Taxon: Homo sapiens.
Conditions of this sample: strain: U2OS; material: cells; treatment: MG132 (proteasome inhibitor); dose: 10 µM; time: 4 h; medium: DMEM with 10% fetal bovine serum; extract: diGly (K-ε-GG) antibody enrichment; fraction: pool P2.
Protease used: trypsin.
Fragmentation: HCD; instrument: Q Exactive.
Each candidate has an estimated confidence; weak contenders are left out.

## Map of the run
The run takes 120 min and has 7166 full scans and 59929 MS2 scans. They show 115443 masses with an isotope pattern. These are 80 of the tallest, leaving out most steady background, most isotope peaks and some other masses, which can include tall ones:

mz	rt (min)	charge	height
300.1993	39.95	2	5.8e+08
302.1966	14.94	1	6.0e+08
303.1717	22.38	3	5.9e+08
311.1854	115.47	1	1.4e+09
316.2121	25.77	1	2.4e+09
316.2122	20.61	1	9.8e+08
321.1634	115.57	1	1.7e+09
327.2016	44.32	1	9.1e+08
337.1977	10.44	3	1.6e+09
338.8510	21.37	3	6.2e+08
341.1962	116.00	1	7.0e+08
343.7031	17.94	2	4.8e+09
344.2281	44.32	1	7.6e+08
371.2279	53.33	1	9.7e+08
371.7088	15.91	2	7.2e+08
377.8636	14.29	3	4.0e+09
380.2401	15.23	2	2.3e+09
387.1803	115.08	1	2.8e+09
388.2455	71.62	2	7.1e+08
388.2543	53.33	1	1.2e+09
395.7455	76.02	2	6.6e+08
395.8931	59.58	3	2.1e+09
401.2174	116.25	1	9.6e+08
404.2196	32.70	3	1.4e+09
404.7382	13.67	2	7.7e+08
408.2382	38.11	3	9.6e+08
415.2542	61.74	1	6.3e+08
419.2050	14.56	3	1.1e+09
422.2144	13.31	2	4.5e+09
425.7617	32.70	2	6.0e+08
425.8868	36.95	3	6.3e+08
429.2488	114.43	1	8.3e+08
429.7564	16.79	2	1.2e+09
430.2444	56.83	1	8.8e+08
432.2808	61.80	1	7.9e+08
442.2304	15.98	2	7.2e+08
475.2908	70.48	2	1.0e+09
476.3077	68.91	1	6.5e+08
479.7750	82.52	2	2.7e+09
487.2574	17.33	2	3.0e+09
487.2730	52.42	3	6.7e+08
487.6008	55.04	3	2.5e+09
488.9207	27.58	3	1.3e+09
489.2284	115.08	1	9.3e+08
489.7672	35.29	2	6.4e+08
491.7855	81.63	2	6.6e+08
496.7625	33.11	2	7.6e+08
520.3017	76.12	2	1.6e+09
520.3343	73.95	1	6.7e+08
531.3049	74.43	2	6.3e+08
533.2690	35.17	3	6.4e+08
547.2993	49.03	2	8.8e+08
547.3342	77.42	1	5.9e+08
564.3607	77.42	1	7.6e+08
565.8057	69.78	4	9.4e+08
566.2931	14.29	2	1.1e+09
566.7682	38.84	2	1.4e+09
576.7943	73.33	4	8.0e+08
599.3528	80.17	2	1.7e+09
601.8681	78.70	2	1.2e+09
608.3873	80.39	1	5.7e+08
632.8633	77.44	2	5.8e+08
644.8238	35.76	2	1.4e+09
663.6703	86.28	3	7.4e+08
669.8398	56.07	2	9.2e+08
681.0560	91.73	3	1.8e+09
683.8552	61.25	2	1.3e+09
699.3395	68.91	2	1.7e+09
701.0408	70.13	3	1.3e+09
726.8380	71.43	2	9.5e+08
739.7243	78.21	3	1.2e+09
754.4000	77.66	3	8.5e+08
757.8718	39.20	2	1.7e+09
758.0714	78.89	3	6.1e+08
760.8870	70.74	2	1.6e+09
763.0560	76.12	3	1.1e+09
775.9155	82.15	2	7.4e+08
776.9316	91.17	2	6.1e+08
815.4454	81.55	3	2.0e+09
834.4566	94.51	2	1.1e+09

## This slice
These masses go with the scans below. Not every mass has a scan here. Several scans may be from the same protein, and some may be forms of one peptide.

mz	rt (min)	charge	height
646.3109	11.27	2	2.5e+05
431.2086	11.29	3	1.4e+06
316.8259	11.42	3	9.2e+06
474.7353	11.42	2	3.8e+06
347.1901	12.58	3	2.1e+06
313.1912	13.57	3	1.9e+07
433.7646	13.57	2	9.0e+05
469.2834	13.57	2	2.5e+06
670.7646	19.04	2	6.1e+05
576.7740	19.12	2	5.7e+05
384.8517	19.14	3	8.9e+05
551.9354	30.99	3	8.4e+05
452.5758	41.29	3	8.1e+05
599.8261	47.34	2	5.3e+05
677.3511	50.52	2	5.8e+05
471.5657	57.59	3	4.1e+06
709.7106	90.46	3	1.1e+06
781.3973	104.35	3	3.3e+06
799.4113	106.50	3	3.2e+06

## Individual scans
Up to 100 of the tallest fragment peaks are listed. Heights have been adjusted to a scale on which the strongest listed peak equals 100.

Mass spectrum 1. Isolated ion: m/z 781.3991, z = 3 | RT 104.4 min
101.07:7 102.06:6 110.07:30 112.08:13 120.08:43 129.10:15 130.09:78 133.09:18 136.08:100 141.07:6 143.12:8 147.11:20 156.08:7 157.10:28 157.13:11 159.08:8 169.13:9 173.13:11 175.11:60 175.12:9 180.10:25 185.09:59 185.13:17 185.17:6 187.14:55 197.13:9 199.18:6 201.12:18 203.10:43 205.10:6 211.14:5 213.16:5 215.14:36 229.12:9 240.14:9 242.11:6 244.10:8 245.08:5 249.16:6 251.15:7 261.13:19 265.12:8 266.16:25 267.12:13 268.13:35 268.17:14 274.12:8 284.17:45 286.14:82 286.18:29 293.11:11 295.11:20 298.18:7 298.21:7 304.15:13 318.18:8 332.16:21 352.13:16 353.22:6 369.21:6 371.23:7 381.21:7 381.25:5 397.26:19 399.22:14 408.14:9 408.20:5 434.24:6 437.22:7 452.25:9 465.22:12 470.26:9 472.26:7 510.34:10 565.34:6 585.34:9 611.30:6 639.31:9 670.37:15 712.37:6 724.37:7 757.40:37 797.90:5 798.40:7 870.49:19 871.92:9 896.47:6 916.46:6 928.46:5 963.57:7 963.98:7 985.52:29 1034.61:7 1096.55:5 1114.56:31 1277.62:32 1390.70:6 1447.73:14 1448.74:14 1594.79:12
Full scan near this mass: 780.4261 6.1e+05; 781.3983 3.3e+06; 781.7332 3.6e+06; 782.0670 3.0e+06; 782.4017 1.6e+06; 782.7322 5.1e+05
Likeliest peptide: TTTLALM[Oxidation]FGLYEDLSC[Carbamidomethyl]LLHK
Match confidence: confident
Source protein: Mitochondrial nicotinamide adenine dinucleotide transporter SLC25A51 (SLC25A51, Q9H1U9)
Peak annotations: Imm-E = 102.06, Imm-H = 110.07, Imm-F = 120.08, y(1)-H2O+ = 129.10, y(1)-NH3+ = 130.09, Imm-Y = 136.08, y(1)+ = 147.11, internal LA-CO = 157.13, internal LS-CO = 173.13, a(2)+ = 175.11, b(2)-H2O+ = 185.09, internal LA = 185.13, internal TL-CO = 187.14, internal TL-H2O = 197.13, internal LS = 201.12, b(2)+ = 203.10, internal FG = 205.10, internal TL = 215.14, internal DL = 229.12, internal ED = 245.08, internal LH = 251.15, internal LM[Oxidation] = 261.13, internal YE-CO = 265.12, y(2)-H2O+ = 266.16, internal M[Oxidation]F-CO = 267.12, internal TLA-H2O = 268.17, y(2)+ = 284.17, b(3)-H2O+ = 286.14, internal TLA = 286.18, internal YE = 293.11, internal M[Oxidation]F = 295.11, internal LAL = 298.21, b(3)+ = 304.15, internal FGL = 318.18, internal ALM[Oxidation] = 332.16, internal M[Oxidation]FG = 352.13, y(3)+ = 397.26, b(4)-H2O+ = 399.22, internal YED = 408.14, internal LM[Oxidation]F = 408.20, internal LM[Oxidation]FG = 465.22, b(5)-H2O+ = 470.26, y(4)+ = 510.34, y(10)++ = 639.31, y(5)+ = 670.37, y(12)++ = 724.37, y(6)+ = 757.40, y(13)++ = 797.90, y(13)++ 13C = 798.40, y(7)+ = 870.49, y(8)+ = 985.52, y(9)-H2O+ = 1096.55, y(9)+ = 1114.56, y(10)+ = 1277.62, y(11)+ = 1390.70, y(12)+ = 1447.73, y(12)+ 13C = 1448.74, y(13)+ = 1594.79

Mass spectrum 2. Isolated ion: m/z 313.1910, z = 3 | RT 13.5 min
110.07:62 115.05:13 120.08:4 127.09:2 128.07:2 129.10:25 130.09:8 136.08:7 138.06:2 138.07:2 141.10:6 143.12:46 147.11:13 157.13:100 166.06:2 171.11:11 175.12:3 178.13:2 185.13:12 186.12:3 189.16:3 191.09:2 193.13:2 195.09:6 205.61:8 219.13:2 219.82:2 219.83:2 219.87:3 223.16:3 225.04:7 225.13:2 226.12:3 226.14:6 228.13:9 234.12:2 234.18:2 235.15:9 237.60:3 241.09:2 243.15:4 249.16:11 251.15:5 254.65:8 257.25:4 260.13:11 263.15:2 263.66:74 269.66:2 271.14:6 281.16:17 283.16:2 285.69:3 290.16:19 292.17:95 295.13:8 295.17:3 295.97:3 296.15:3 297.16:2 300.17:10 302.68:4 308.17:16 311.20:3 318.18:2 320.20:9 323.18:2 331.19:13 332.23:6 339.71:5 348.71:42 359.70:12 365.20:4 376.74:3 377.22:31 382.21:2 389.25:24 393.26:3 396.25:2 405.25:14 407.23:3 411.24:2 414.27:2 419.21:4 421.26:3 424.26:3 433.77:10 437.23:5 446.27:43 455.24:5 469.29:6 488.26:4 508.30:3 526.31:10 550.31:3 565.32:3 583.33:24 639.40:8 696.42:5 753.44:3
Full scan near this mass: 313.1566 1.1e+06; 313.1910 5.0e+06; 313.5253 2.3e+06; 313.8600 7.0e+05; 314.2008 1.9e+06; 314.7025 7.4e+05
Likeliest peptide: ALGLHGK[GG]K
Match confidence: confident
Source protein: ATP-binding cassette sub-family D member 3 (ABCD3, P28288)
Peak annotations: Imm-H = 110.07, y(1)-H2O+ = 129.10, y(1)-NH3+ = 130.09, internal LG-CO = 143.12, y(1)+ = 147.11, a(2)+ = 157.13, internal LG = 171.11, b(2)+ = 185.13, internal HG = 195.09, internal LH-CO = 223.16, internal LH = 251.15, y(4)++ = 292.17, internal GK[GG] = 300.17, internal GLH = 308.17, y(5)++ = 348.71, internal GLHG = 365.20, y(6)++ = 377.22, y(2)+ = 389.25, internal LGLH = 421.26, y(7)++ = 433.77, internal HGK[GG] = 437.23, y(3)+ = 446.27, internal LHGK[GG] = 550.31, y(4)-H2O+ = 565.32, y(4)+ = 583.33, y(5)+ = 696.42, y(6)+ = 753.44

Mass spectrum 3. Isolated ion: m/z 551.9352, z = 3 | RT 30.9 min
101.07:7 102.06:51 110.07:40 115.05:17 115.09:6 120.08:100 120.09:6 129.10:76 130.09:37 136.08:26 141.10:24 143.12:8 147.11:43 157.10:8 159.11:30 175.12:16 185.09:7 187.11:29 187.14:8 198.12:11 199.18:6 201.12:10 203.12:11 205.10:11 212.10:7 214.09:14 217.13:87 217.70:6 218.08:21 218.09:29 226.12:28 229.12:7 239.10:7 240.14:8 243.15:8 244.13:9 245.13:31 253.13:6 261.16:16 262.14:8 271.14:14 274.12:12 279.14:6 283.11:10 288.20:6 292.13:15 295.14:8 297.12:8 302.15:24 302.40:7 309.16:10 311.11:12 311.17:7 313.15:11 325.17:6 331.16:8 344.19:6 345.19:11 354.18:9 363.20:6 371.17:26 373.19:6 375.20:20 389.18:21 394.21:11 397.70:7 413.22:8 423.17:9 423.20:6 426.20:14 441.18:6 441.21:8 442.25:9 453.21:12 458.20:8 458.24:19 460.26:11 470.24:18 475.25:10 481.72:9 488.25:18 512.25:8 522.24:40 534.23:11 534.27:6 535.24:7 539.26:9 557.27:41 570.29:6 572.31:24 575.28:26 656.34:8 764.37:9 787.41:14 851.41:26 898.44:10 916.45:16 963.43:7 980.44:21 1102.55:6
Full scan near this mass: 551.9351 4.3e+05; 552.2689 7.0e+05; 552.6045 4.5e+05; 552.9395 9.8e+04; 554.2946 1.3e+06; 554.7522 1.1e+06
Likeliest peptide: PFGSVSVESK[GG]M[Oxidation]NNK
Match confidence: confident
Source protein: FAST kinase domain-containing protein 2, mitochondrial (FASTKD2, Q9NYY8)
Peak annotations: Imm-E = 102.06, Imm-F = 120.08, y(1)-H2O+ = 129.10, y(1)-NH3+ = 130.09, y(1)+ = 147.11, internal SV-CO = 159.11, internal SV = 187.11, internal VE-CO = 201.12, internal FG = 205.10, a(2)+ = 217.13, internal VE = 229.12, y(2)-H2O+ = 243.15, y(2)-NH3+ = 244.13, b(2)+ = 245.13, y(2)+ = 261.16, internal FGS-H2O = 274.12, internal FGS = 292.13, b(3)+ = 302.15, internal GSVS = 331.16, b(4)-H2O+ = 371.17, y(3)+ = 375.20, b(4)+ = 389.18, y(6)-CH4SO++ = 394.21, y(6)++ = 426.20, y(4)-CH4SO+ = 458.24, a(5)+ = 460.26, b(5)-H2O+ = 470.24, y(7)-H2O++ = 481.72, b(5)+ = 488.25, y(4)+ = 522.24, b(6)-H2O+ = 557.27, b(6)+ = 575.28, b(7)-H2O+ = 656.34, y(5)+ = 764.37, y(6)-CH4SO+ = 787.41, y(6)+ = 851.41, y(7)-CH4SO+ = 916.45, y(7)-NH3+ = 963.43, y(7)+ = 980.44, y(9)-CH4SO+ = 1102.55

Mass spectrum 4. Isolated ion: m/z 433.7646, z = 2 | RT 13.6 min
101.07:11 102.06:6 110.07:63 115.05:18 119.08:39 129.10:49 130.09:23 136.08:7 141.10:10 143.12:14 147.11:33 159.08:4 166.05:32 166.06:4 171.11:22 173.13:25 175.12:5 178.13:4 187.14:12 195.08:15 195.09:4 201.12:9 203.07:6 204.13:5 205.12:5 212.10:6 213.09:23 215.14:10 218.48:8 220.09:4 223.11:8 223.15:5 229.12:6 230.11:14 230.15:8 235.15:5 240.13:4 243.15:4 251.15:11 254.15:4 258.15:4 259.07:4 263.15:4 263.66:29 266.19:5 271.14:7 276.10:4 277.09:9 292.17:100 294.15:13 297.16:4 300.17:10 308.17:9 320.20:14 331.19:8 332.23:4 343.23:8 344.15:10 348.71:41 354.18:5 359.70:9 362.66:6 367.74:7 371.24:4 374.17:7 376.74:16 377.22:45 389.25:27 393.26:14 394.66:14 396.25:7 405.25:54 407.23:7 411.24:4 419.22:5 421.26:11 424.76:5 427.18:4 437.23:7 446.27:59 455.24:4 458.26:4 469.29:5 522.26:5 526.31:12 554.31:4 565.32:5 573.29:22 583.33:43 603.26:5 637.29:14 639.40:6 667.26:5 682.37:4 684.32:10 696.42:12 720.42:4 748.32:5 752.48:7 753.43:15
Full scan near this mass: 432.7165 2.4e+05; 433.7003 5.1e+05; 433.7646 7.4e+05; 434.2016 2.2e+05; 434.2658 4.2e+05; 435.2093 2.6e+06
Compared with scan 2, this peptide measures about 71.04 Da lighter. The two peak together, so the shorter may have broken off the longer in the ion source. Shared peaks include scan 2's y(2)+, y(3)+, y(4)+, y(4)++, y(5)+, y(5)++, y(6)+ and y(6)++.
Likeliest peptide: LGLHGK[GG]K
Match confidence: confident
Source protein: ATP-binding cassette sub-family D member 3 (ABCD3, P28288)
Peak annotations: Imm-H = 110.07, y(1)-H2O+ = 129.10, y(1)-NH3+ = 130.09, a(2)+ = 143.12, y(1)+ = 147.11, b(2)+ = 171.11, b(3)-H2O+ = 266.19, y(4)++ = 292.17, internal GLH = 308.17, y(5)++ = 348.71, y(2)-H2O+ = 371.24, y(6)++ = 377.22, y(2)+ = 389.25, a(4)+ = 393.26, b(4)+ = 421.26, parent-H2O++ = 424.76, internal HGK[GG] = 437.23, y(3)+ = 446.27, y(4)-H2O+ = 565.32, y(4)+ = 583.33, y(5)+ = 696.42, b(6)+ = 720.42, y(6)+ = 753.43

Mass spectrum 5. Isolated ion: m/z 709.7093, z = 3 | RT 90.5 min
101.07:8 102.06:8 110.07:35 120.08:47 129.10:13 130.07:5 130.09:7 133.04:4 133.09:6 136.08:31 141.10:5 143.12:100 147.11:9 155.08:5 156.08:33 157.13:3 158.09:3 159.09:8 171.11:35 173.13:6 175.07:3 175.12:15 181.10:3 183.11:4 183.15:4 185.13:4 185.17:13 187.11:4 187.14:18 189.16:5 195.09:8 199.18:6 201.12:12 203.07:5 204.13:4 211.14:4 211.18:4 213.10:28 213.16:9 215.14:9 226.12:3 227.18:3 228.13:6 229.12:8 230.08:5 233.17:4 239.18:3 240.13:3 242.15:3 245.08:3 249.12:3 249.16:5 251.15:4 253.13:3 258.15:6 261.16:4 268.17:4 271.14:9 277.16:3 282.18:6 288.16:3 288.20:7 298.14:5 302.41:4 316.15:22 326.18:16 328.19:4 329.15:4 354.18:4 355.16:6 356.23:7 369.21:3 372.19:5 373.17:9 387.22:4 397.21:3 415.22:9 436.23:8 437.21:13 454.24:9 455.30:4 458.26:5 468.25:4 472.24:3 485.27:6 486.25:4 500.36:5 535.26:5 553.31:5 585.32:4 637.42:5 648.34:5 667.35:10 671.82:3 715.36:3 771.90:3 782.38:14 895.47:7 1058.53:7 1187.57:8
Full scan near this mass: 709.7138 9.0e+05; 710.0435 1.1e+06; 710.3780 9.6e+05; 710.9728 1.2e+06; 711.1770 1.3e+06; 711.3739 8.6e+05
Likeliest peptide: GISDLVLK[GG]EYLDNVQLGH
Match confidence: confident
Source protein: ATP-binding cassette sub-family D member 3 (ABCD3, P28288)
Peak annotations: Imm-Q = 101.07, Imm-E = 102.06, Imm-H = 110.07, Imm-Y = 136.08, a(2)+ = 143.12, y(1)+ = 156.08, b(2)+ = 171.11, internal IS-CO = 173.13, internal SD-CO = 175.07, internal IS-H2O = 183.11, internal LV-CO = 185.17, y(2)-H2O+ = 195.09, internal IS = 201.12, internal SD = 203.07, y(2)+ = 213.10, internal LV = 213.16, internal VQ = 228.13, internal DL = 229.12, internal DN = 230.08, b(3)-H2O+ = 240.13, internal QL = 242.15, b(3)+ = 258.15, y(5)++ = 277.16, internal ISD-H2O = 298.14, internal ISD = 316.15, y(3)+ = 326.18, internal DLV = 328.19, internal DNV = 329.15, internal K[GG]E-H2O = 354.18, b(4)-H2O+ = 355.16, internal LK[GG] = 356.23, internal K[GG]E = 372.19, b(4)+ = 373.17, internal SDLV = 415.22, y(4)-H2O+ = 436.23, y(4)-NH3+ = 437.21, y(4)+ = 454.24, internal VLK[GG] = 455.30, a(5)+ = 458.26, b(5)-H2O+ = 468.25, internal LK[GG]E = 485.27, b(5)+ = 486.25, internal K[GG]EY = 535.26, y(5)+ = 553.31, b(6)+ = 585.32, internal LK[GG]EY = 648.34, y(6)+ = 667.35, y(11)++ = 715.36, y(12)++ = 771.90, y(7)+ = 782.38, y(8)+ = 895.47, y(9)+ = 1058.53, y(10)+ = 1187.57

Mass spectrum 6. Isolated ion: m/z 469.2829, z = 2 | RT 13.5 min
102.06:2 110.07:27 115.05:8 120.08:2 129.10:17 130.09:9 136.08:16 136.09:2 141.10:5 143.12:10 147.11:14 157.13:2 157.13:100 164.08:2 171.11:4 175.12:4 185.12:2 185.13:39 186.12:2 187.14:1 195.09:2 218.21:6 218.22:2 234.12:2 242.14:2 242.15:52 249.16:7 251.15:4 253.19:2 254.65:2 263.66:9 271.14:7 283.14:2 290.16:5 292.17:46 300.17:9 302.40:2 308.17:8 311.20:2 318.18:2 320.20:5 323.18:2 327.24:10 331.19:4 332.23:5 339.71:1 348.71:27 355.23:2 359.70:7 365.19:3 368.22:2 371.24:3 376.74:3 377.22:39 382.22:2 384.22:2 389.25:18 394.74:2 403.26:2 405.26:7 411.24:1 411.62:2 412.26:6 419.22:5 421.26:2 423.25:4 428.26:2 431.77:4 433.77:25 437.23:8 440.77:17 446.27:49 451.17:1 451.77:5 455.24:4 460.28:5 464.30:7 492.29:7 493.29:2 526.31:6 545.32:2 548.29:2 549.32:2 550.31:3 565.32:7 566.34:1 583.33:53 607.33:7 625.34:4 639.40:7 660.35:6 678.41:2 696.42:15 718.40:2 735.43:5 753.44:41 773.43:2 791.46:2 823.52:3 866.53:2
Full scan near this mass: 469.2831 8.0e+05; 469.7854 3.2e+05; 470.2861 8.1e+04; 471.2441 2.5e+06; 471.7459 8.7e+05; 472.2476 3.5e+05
The same neutral mass as scan 2, in a different charge state and at about the same time. Recurring here: that scan's y(3)+, y(4)+, y(4)++, y(5)+, y(5)++, y(6)+, y(6)++ and y(7)++.
Likeliest peptide: ALGLHGK[GG]K
Match confidence: confident
Source protein: ATP-binding cassette sub-family D member 3 (ABCD3, P28288)
Peak annotations: Imm-H = 110.07, y(1)-H2O+ = 129.10, y(1)-NH3+ = 130.09, internal LG-CO = 143.12, y(1)+ = 147.11, a(2)+ = 157.13, internal LG = 171.11, b(2)+ = 185.13, internal HG = 195.09, b(3)+ = 242.15, internal LH = 251.15, y(4)++ = 292.17, internal GK[GG] = 300.17, internal GLH = 308.17, a(4)+ = 327.24, y(5)++ = 348.71, b(4)+ = 355.23, internal GLHG = 365.19, y(2)-H2O+ = 371.24, y(6)++ = 377.22, y(2)+ = 389.25, internal LGLH = 421.26, y(3)-H2O+ = 428.26, y(7)++ = 433.77, internal HGK[GG] = 437.23, y(3)+ = 446.27, parent-H2O++ = 460.28, a(5)+ = 464.30, b(5)+ = 492.29, b(6)+ = 549.32, internal LHGK[GG] = 550.31, y(4)-H2O+ = 565.32, y(4)+ = 583.33, y(5)+ = 696.42, y(6)+ = 753.44, b(7)+ = 791.46, y(7)+ = 866.53

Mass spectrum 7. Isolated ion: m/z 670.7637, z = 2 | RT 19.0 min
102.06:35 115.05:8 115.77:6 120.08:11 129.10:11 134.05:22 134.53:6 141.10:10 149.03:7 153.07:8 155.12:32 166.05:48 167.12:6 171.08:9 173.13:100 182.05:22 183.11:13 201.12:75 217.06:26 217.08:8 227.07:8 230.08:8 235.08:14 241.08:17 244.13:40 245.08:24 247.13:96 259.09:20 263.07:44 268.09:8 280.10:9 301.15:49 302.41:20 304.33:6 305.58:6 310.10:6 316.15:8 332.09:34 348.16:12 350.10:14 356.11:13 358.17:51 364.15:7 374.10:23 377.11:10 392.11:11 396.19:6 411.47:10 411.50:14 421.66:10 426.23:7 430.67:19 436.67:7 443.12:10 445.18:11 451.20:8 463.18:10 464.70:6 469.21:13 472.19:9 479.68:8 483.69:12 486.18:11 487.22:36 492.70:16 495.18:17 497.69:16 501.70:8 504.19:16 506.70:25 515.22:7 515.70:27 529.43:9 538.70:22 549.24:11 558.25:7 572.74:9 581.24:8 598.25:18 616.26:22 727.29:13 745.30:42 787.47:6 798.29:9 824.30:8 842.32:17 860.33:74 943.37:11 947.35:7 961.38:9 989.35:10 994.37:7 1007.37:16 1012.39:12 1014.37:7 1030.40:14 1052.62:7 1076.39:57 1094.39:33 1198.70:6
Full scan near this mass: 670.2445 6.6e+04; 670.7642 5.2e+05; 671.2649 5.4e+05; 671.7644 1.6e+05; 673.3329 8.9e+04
Likeliest peptide: K[GG]DEEEDM[Oxidation]SLD
Match confidence: confident
Source protein: Proteasomal ubiquitin receptor ADRM1 (ADRM1, Q16186)
Peak annotations: Imm-E = 102.06, y(1)+ = 134.05, y(2)+ = 247.13, y(3)-H2O+ = 316.15, internal DM[Oxidation]S-H2O = 332.09, internal M[Oxidation]SL = 348.16, internal DM[Oxidation]S = 350.10, b(2)+ = 358.17, b(5)-H2O++ = 364.15, internal EDM[Oxidation]-H2O = 374.10, internal EDM[Oxidation] = 392.11, b(6)-H2O++ = 421.66, b(6)++ = 430.67, y(4)-H2O+ = 463.18, b(3)-H2O+ = 469.21, b(3)+ = 487.22, b(7)-H2O++ = 495.18, b(7)++ = 504.19, b(8)-H2O++ = 538.70, b(4)-H2O+ = 598.25, b(4)+ = 616.26, b(5)-H2O+ = 727.29, b(5)+ = 745.30, b(6)-H2O+ = 842.32, b(6)+ = 860.33, b(7)-H2O+ = 989.35, b(7)+ = 1007.37, b(8)-CH4SO+ = 1030.40, b(8)-H2O+ = 1076.39, b(8)+ = 1094.39

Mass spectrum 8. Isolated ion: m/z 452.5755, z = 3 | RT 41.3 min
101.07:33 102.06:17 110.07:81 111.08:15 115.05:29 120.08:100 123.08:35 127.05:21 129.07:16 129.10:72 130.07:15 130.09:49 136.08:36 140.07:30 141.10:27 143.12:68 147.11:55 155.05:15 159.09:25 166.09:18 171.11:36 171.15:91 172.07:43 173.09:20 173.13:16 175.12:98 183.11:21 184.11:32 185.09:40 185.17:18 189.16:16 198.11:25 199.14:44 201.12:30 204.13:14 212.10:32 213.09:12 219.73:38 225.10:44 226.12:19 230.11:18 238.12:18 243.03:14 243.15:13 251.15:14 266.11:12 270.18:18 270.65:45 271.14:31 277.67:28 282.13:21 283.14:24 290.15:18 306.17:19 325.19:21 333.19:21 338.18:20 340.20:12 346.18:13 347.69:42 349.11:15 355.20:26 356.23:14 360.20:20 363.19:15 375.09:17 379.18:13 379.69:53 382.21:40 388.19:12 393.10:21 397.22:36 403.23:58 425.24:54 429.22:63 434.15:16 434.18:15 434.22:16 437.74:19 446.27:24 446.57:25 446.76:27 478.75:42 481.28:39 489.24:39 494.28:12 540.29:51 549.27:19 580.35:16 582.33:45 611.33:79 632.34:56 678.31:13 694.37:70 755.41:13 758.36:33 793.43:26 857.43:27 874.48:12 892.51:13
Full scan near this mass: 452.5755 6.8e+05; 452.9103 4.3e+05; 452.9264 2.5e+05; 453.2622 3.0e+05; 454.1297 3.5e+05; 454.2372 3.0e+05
Likeliest peptide: QTAVVVM[Oxidation]AHLDR
Match confidence: confident
Source protein: E3 ubiquitin-protein ligase HERC2 (HERC2, O95714)
Peak annotations: a(1)+ = 101.07, Imm-H = 110.07, y(1)+ = 175.12, b(2)-H2O+ = 212.10, b(2)-NH3+ = 213.09, b(2)+ = 230.11, internal AVV = 270.18, y(4)++ = 270.65, b(3)-H2O+ = 283.14, y(2)+ = 290.15, y(5)++ = 306.17, internal VVM[Oxidation] = 346.18, y(6)-CH4SO++ = 347.69, y(6)++ = 379.69, b(4)-H2O+ = 382.21, y(7)-CH4SO++ = 397.22, y(3)+ = 403.23, y(7)++ = 429.22, parent-H2O+++ = 446.57, y(8)-CH4SO++ = 446.76, y(8)++ = 478.75, b(5)-H2O+ = 481.28, y(4)+ = 540.29, b(6)-H2O+ = 580.35, y(5)+ = 611.33, y(6)-CH4SO+ = 694.37, y(6)+ = 758.36, y(7)-CH4SO+ = 793.43, y(7)+ = 857.43, y(8)-CH4SO+ = 892.51

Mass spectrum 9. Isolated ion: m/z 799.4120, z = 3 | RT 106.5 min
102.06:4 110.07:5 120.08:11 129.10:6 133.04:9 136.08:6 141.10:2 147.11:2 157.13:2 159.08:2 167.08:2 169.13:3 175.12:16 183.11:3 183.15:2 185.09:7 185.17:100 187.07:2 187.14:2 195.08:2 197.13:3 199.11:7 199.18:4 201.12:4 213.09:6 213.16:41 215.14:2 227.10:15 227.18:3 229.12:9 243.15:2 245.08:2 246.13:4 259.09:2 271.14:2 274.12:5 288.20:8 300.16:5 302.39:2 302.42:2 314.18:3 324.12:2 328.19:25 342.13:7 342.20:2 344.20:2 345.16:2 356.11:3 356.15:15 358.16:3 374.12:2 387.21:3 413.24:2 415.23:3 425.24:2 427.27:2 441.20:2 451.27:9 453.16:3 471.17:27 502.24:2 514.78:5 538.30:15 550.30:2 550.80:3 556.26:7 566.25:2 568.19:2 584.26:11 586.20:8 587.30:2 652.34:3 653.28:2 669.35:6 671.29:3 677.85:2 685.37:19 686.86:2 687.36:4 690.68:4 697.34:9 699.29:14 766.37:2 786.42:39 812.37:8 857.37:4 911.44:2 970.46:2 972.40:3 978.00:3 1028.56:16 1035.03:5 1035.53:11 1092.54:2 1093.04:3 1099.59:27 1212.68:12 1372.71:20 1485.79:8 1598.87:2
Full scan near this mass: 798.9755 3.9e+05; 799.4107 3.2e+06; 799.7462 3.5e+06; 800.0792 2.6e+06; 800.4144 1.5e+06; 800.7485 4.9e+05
Likeliest peptide: VLDPEEDLLC[Carbamidomethyl]IAK[GG]TFSYLR
Match confidence: confident
Source protein: Cytokine-inducible SH2-containing protein (CISH, Q9NSE2)
Peak annotations: Imm-E = 102.06, Imm-F = 120.08, Imm-C(cam) = 133.04, Imm-Y = 136.08, y(1)+ = 175.12, internal DP-CO = 185.09, a(2)+ = 185.17, internal PE-CO = 199.11, internal LL-CO = 199.18, internal LD-CO = 201.12, internal DP = 213.09, b(2)+ = 213.16, internal PE = 227.10, internal LL = 227.18, internal LD = 229.12, internal ED = 245.08, internal LC[Carbamidomethyl]-CO = 246.13, internal EE = 259.09, internal LC[Carbamidomethyl] = 274.12, y(2)+ = 288.20, internal AK[GG] = 314.18, internal DPE-H2O = 324.12, b(3)+ = 328.19, internal DPE = 342.13, internal DLL = 342.20, internal K[GG]T = 344.20, internal C[Carbamidomethyl]IA = 345.16, internal EED-H2O = 356.11, internal PEE = 356.15, internal EDL = 358.16, internal EED = 374.12, internal LLC[Carbamidomethyl] = 387.21, internal AK[GG]T = 415.23, b(4)+ = 425.24, internal IAK[GG] = 427.27, y(3)+ = 451.27, internal DPEE = 471.17, internal DLLC[Carbamidomethyl] = 502.24, y(7)++ = 514.78, y(4)+ = 538.30, y(8)++ = 550.30, y(8)++ 13C = 550.80, internal PEEDL = 584.26, internal C[Carbamidomethyl]IAK[GG] = 587.30, y(10)-H2O++ = 677.85, y(5)+ = 685.37, y(10)++ = 686.86, internal PEEDLL = 697.34, y(6)+ = 786.42, b(8)+ = 911.44, y(7)+ = 1028.56, y(16)++ = 1035.03, y(16)++ 13C = 1035.53, y(17)++ = 1092.54, y(17)++ 13C = 1093.04, y(8)+ = 1099.59, y(9)+ = 1212.68, y(10)+ = 1372.71, y(11)+ = 1485.79, y(12)+ = 1598.87

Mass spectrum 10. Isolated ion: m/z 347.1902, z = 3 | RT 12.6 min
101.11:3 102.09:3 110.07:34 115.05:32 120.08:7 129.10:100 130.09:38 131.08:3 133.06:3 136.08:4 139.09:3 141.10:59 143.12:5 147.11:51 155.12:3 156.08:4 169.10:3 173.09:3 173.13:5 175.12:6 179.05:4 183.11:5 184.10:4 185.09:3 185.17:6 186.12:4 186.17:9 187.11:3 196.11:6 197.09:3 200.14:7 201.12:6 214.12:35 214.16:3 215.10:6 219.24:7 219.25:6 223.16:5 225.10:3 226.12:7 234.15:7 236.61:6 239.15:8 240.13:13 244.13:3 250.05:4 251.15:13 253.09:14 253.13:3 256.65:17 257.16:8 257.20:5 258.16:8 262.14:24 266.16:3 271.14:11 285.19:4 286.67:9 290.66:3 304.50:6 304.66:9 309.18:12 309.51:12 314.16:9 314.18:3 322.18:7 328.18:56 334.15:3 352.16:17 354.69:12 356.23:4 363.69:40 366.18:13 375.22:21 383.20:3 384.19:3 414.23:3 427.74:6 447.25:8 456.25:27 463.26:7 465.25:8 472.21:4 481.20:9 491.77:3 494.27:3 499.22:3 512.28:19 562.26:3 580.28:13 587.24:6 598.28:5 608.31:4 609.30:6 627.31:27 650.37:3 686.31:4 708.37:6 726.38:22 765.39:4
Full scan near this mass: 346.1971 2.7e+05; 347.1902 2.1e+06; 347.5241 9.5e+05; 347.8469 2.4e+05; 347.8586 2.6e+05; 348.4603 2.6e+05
Likeliest peptide: AK[GG]VDHLDK
Match confidence: confident
Source protein: Protein TANC2 (TANC2, Q9HCD6)
Peak annotations: Imm-K = 101.11, Imm-H = 110.07, y(1)-H2O+ = 129.10, y(1)-NH3+ = 130.09, y(1)+ = 147.11, y(2)-H2O+ = 244.13, y(4)++ = 256.65, y(2)+ = 262.14, y(5)++ = 314.16, b(2)+ = 314.18, internal VDH = 352.16, y(6)-H2O++ = 354.69, y(6)++ = 363.69, internal DHL = 366.18, y(3)+ = 375.22, internal VDHL = 465.25, internal DHLD = 481.20, y(4)-H2O+ = 494.27, y(4)+ = 512.28, y(5)-H2O+ = 609.30, y(5)+ = 627.31, y(6)-H2O+ = 708.37, y(6)+ = 726.38

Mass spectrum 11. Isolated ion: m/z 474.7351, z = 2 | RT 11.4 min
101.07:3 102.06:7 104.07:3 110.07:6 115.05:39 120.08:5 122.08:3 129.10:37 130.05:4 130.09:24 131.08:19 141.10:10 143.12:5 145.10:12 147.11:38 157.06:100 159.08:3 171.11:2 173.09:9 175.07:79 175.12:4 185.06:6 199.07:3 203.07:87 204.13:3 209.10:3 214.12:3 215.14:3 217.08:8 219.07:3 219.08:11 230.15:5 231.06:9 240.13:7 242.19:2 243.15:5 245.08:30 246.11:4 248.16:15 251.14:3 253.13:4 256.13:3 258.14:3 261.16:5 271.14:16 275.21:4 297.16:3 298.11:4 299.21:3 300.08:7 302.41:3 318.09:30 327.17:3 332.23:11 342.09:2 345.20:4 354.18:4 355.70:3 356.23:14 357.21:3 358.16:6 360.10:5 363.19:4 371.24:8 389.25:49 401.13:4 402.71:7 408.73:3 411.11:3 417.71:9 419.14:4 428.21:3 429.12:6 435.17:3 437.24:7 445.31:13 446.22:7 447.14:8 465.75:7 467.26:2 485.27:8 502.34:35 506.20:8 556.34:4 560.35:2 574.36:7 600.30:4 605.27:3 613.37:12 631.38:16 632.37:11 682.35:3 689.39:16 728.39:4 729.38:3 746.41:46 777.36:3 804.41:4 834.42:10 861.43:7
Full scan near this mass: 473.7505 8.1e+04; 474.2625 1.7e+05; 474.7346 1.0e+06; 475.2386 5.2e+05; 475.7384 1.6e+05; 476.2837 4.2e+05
Likeliest peptide: SDDELK[GG]K
Match confidence: confident
Source protein: FAST kinase domain-containing protein 2, mitochondrial (FASTKD2, Q9NYY8)
Peak annotations: Imm-E = 102.06, y(1)-H2O+ = 129.10, y(1)-NH3+ = 130.09, y(1)+ = 147.11, a(2)+ = 175.07, b(2)-H2O+ = 185.06, b(2)+ = 203.07, internal DE-CO = 217.08, internal DD = 231.06, internal DE = 245.08, b(3)-H2O+ = 300.08, b(3)+ = 318.09, internal DDE-H2O = 342.09, internal LK[GG] = 356.23, internal DEL = 358.16, internal DDE = 360.10, y(2)-H2O+ = 371.24, y(2)+ = 389.25, a(4)+ = 419.14, b(4)-H2O+ = 429.12, b(4)+ = 447.14, internal ELK[GG]-H2O = 467.26, internal ELK[GG] = 485.27, y(3)+ = 502.34, internal DELK[GG] = 600.30, y(4)-H2O+ = 613.37, y(4)+ = 631.38, y(5)-H2O+ = 728.39, y(5)-NH3+ = 729.38, y(5)+ = 746.41, y(6)+ = 861.43

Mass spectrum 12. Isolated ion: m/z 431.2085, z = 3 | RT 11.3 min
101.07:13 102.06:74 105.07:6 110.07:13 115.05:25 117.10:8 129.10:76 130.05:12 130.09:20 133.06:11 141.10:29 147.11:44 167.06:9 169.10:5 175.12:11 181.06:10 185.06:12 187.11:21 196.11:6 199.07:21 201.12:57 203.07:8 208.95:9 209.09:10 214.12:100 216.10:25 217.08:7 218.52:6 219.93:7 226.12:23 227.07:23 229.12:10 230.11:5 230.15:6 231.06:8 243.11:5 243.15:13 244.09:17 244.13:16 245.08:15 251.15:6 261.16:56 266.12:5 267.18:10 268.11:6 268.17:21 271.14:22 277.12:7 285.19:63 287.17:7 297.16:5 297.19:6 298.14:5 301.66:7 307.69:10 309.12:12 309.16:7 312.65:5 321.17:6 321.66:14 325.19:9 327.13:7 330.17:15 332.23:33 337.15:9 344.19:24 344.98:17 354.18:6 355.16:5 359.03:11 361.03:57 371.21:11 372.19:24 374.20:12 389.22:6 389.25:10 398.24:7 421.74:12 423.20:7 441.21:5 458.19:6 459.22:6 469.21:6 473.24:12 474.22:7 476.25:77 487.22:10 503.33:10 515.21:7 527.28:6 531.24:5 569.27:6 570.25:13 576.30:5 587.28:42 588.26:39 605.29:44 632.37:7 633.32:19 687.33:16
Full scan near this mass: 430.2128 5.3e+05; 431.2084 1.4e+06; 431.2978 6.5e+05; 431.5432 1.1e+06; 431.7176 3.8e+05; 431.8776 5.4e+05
Likeliest peptide: TK[GG]EDVESQNK
Match confidence: confident
Source protein: E3 ubiquitin-protein ligase HERC2 (HERC2, O95714)
Peak annotations: Imm-Q = 101.07, Imm-E = 102.06, y(1)-H2O+ = 129.10, y(1)-NH3+ = 130.09, y(1)+ = 147.11, y(4)-NH3++ = 230.11, y(2)-H2O+ = 243.15, y(2)-NH3+ = 244.13, y(2)+ = 261.16, b(2)+ = 344.19, y(3)-H2O+ = 371.21, y(3)-NH3+ = 372.19, y(3)+ = 389.22, y(4)-NH3+ = 459.22, internal K[GG]ED-H2O = 469.21, b(3)+ = 473.24, y(4)+ = 476.25, internal K[GG]ED = 487.22, b(4)-H2O+ = 570.25, y(5)-H2O+ = 587.28, b(4)+ = 588.26, y(5)+ = 605.29, b(5)+ = 687.33

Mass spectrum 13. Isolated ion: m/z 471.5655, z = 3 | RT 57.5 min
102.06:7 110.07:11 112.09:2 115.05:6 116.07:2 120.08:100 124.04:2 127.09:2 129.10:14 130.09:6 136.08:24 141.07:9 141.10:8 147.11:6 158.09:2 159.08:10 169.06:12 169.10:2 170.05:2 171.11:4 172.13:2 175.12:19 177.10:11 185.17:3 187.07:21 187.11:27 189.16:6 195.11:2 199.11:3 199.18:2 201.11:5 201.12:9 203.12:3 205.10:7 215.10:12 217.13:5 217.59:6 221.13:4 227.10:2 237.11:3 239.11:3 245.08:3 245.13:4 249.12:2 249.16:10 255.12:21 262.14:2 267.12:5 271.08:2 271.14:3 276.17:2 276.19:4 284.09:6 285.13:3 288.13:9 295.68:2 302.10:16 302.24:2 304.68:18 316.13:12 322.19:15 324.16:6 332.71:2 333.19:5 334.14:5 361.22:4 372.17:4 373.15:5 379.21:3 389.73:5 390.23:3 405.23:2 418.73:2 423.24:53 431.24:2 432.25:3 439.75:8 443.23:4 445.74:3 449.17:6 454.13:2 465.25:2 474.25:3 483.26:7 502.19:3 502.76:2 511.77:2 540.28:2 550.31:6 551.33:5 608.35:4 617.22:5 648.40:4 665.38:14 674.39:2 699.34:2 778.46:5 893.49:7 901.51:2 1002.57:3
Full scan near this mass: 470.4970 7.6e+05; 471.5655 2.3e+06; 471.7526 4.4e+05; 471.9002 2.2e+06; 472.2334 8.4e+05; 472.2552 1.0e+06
Likeliest peptide: EGFGEDLK[GG]TFR
Match confidence: confident
Source protein: Protein TANC2 (TANC2, Q9HCD6)
Peak annotations: a(1)+ = 102.06, Imm-R-NH3 = 112.09, Imm-F = 120.08, y(1)-NH3+ = 158.09, a(2)+ = 159.08, b(2)-H2O+ = 169.06, y(1)+ = 175.12, internal GF-CO = 177.10, b(2)+ = 187.07, y(3)-H2O++ = 203.12, internal GF = 205.10, internal TF-CO = 221.13, internal ED = 245.08, internal TF = 249.12, internal GED-H2O = 284.09, internal GED = 302.10, b(3)-H2O+ = 316.13, y(2)+ = 322.19, y(4)++ = 333.19, b(3)+ = 334.14, b(4)-H2O+ = 373.15, y(5)++ = 389.73, y(3)-H2O+ = 405.23, y(3)+ = 423.24, internal FGED = 449.17, b(5)-H2O+ = 502.19, y(7)-H2O++ = 502.76, y(7)++ = 511.77, y(8)++ = 540.28, b(6)-H2O+ = 617.22, y(4)+ = 665.38, y(5)+ = 778.46, y(6)+ = 893.49

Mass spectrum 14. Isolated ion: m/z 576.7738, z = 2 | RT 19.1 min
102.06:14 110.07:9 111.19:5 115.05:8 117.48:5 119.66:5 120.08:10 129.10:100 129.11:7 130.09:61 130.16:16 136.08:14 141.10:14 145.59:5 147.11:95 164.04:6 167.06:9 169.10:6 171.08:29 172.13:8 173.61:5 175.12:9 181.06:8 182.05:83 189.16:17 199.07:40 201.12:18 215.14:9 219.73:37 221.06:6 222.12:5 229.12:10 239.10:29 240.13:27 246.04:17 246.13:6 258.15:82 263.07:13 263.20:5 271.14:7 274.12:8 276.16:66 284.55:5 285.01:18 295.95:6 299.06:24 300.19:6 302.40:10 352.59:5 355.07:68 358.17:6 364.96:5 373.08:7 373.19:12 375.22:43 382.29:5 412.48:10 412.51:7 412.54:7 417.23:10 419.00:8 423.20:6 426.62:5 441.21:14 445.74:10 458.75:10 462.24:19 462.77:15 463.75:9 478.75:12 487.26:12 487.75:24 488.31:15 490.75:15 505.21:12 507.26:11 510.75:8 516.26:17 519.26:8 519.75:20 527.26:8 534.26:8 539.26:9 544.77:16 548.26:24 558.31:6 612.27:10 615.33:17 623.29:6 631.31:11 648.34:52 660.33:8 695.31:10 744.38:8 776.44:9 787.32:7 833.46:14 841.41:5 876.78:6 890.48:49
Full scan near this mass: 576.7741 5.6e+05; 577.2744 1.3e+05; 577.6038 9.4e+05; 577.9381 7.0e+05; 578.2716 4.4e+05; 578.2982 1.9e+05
Likeliest peptide: DM[Oxidation]K[GG]C[Carbamidomethyl]LVEK
Match confidence: confident
Source protein: E3 ubiquitin-protein ligase HERC2 (HERC2, O95714)
Peak annotations: Imm-E = 102.06, y(1)-H2O+ = 129.10, y(1)-NH3+ = 130.09, y(1)+ = 147.11, b(2)-CH4SO+ = 199.07, y(2)-H2O+ = 258.15, b(2)+ = 263.07, y(2)+ = 276.16, internal C[Carbamidomethyl]LV = 373.19, y(3)+ = 375.22, b(3)-CH4SO+ = 441.21, y(6)++ = 445.74, y(7)-CH4SO++ = 487.26, y(4)+ = 488.31, b(3)+ = 505.21, y(7)-NH3++ = 510.75, internal K[GG]C[Carbamidomethyl]L = 516.26, y(7)++ = 519.26, parent-CH4SO++ = 544.77, internal K[GG]C[Carbamidomethyl]LV = 615.33, y(5)-NH3+ = 631.31, y(5)+ = 648.34, y(6)+ = 890.48

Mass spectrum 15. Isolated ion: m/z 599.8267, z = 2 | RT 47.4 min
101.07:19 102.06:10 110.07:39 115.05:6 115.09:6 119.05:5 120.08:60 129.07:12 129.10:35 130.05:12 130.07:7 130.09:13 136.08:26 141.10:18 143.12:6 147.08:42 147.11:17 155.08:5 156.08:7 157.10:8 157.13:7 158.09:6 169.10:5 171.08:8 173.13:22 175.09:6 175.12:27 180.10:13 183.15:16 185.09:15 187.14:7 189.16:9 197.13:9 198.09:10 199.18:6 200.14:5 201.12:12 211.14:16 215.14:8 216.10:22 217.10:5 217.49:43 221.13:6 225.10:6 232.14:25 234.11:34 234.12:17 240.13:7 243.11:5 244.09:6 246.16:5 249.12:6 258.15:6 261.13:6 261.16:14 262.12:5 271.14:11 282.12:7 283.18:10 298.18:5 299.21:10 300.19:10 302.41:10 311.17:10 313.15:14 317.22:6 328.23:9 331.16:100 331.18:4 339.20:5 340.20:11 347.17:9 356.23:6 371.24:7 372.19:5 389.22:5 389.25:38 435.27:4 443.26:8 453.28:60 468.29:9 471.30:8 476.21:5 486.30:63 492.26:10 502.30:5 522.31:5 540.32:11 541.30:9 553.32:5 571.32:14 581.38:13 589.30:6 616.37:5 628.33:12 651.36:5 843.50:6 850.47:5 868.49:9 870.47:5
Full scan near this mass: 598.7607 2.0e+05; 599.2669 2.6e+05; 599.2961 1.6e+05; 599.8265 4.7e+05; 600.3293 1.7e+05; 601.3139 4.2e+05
Likeliest peptide: GASLK[GG]SPLPSQ
Match confidence: confident
Source protein: Large ribosomal subunit protein mL52 (MRPL52, Q86TS9)
Peak annotations: a(2)+ = 101.07, b(2)+ = 129.07, y(1)-NH3+ = 130.05, y(1)+ = 147.08, b(3)-H2O+ = 198.09, b(3)+ = 216.10, y(2)+ = 234.11, internal SPL = 298.18, b(4)-H2O+ = 311.17, y(3)-H2O+ = 313.15, y(3)+ = 331.16, internal SLK[GG] = 443.26, internal LK[GG]SP = 540.32, y(5)+ = 541.30, b(5)+ = 571.32, y(6)+ = 628.33, b(8)-H2O+ = 850.47, b(8)+ = 868.49, y(7)+ = 870.47

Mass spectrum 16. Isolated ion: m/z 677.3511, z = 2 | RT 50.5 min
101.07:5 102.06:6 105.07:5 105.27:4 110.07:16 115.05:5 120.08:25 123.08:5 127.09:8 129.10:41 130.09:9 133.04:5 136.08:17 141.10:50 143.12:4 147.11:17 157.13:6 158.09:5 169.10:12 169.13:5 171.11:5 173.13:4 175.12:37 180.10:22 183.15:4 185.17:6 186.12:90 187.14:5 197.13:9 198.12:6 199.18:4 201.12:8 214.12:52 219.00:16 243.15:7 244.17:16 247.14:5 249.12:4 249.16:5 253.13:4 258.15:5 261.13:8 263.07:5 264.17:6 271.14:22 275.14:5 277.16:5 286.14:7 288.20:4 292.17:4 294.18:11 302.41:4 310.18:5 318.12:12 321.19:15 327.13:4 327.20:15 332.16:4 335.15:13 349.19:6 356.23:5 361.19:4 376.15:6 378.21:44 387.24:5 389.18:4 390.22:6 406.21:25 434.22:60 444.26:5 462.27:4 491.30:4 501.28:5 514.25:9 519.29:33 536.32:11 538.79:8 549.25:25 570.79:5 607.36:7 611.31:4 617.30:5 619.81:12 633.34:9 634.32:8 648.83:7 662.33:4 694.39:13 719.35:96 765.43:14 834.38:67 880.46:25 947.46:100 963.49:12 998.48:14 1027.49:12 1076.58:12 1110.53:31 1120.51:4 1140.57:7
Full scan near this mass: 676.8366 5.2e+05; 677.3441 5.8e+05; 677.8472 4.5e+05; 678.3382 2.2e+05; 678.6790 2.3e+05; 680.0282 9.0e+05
Likeliest peptide: NVLM[Oxidation]DASAK[GG]FK
Match confidence: probable
Source protein: E3 ubiquitin-protein ligase HERC2 (HERC2, O95714)
Peak annotations: Imm-F = 120.08, y(1)-H2O+ = 129.10, y(1)-NH3+ = 130.09, y(1)+ = 147.11, a(2)+ = 186.12, b(2)+ = 214.12, y(2)-NH3+ = 277.16, y(2)+ = 294.18, b(3)-NH3+ = 310.18, b(3)+ = 327.20, internal LM[Oxidation]D = 376.15, y(8)++ = 514.25, y(3)-NH3+ = 519.29, y(3)+ = 536.32, y(9)-CH4SO++ = 538.79, y(9)++ = 570.79, y(4)+ = 607.36, y(5)+ = 694.39, y(6)+ = 765.43, y(7)+ = 880.46, y(8)-CH4SO+ = 963.49, y(8)+ = 1027.49, y(9)-CH4SO+ = 1076.58, y(9)+ = 1140.57

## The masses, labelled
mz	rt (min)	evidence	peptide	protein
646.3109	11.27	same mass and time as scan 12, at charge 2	TK[GG]EDVESQNK	HERC2
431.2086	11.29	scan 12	TK[GG]EDVESQNK	HERC2
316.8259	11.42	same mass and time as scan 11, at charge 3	SDDELK[GG]K	FASTKD2
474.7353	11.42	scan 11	SDDELK[GG]K	FASTKD2
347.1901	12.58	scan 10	AK[GG]VDHLDK	TANC2
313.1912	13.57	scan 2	ALGLHGK[GG]K	ABCD3
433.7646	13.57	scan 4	LGLHGK[GG]K	ABCD3
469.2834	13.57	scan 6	ALGLHGK[GG]K	ABCD3
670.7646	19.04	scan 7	K[GG]DEEEDM[Oxidation]SLD	ADRM1
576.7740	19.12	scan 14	DM[Oxidation]K[GG]C[Carbamidomethyl]LVEK	HERC2
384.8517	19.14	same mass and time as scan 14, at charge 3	DM[Oxidation]K[GG]C[Carbamidomethyl]LVEK	HERC2
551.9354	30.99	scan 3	PFGSVSVESK[GG]M[Oxidation]NNK	FASTKD2
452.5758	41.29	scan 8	QTAVVVM[Oxidation]AHLDR	HERC2
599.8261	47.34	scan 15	GASLK[GG]SPLPSQ	MRPL52
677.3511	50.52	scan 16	NVLM[Oxidation]DASAK[GG]FK	HERC2
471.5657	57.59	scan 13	EGFGEDLK[GG]TFR	TANC2
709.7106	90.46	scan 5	GISDLVLK[GG]EYLDNVQLGH	ABCD3
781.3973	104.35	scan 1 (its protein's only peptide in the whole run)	TTTLALM[Oxidation]FGLYEDLSC[Carbamidomethyl]LLHK	SLC25A51 (rests on one peptide)
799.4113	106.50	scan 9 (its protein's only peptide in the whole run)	VLDPEEDLLC[Carbamidomethyl]IAK[GG]TFSYLR	CISH (rests on one peptide)

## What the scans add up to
- Scans 2, 4, 5 and 6: 3 peptides of ATP-binding cassette sub-family D member 3 (ABCD3, P28288). These scans cover residues 32-39 and 536-553 of its 659 residues.
- Scans 3 and 11: 2 peptides of FAST kinase domain-containing protein 2, mitochondrial (FASTKD2, Q9NYY8). These scans cover residues 7-20 and 126-132 of its 710 residues.
- Scans 8, 12, 14 and 16: 4 peptides of E3 ubiquitin-protein ligase HERC2 (HERC2, O95714). These scans cover residues 391-402, 1745-1755, 2092-2099 and 3516-3525 of its 4834 residues.
- Scans 10 and 13: 2 peptides of Protein TANC2 (TANC2, Q9HCD6). These scans cover residues 942-949 and 1277-1287 of its 1990 residues.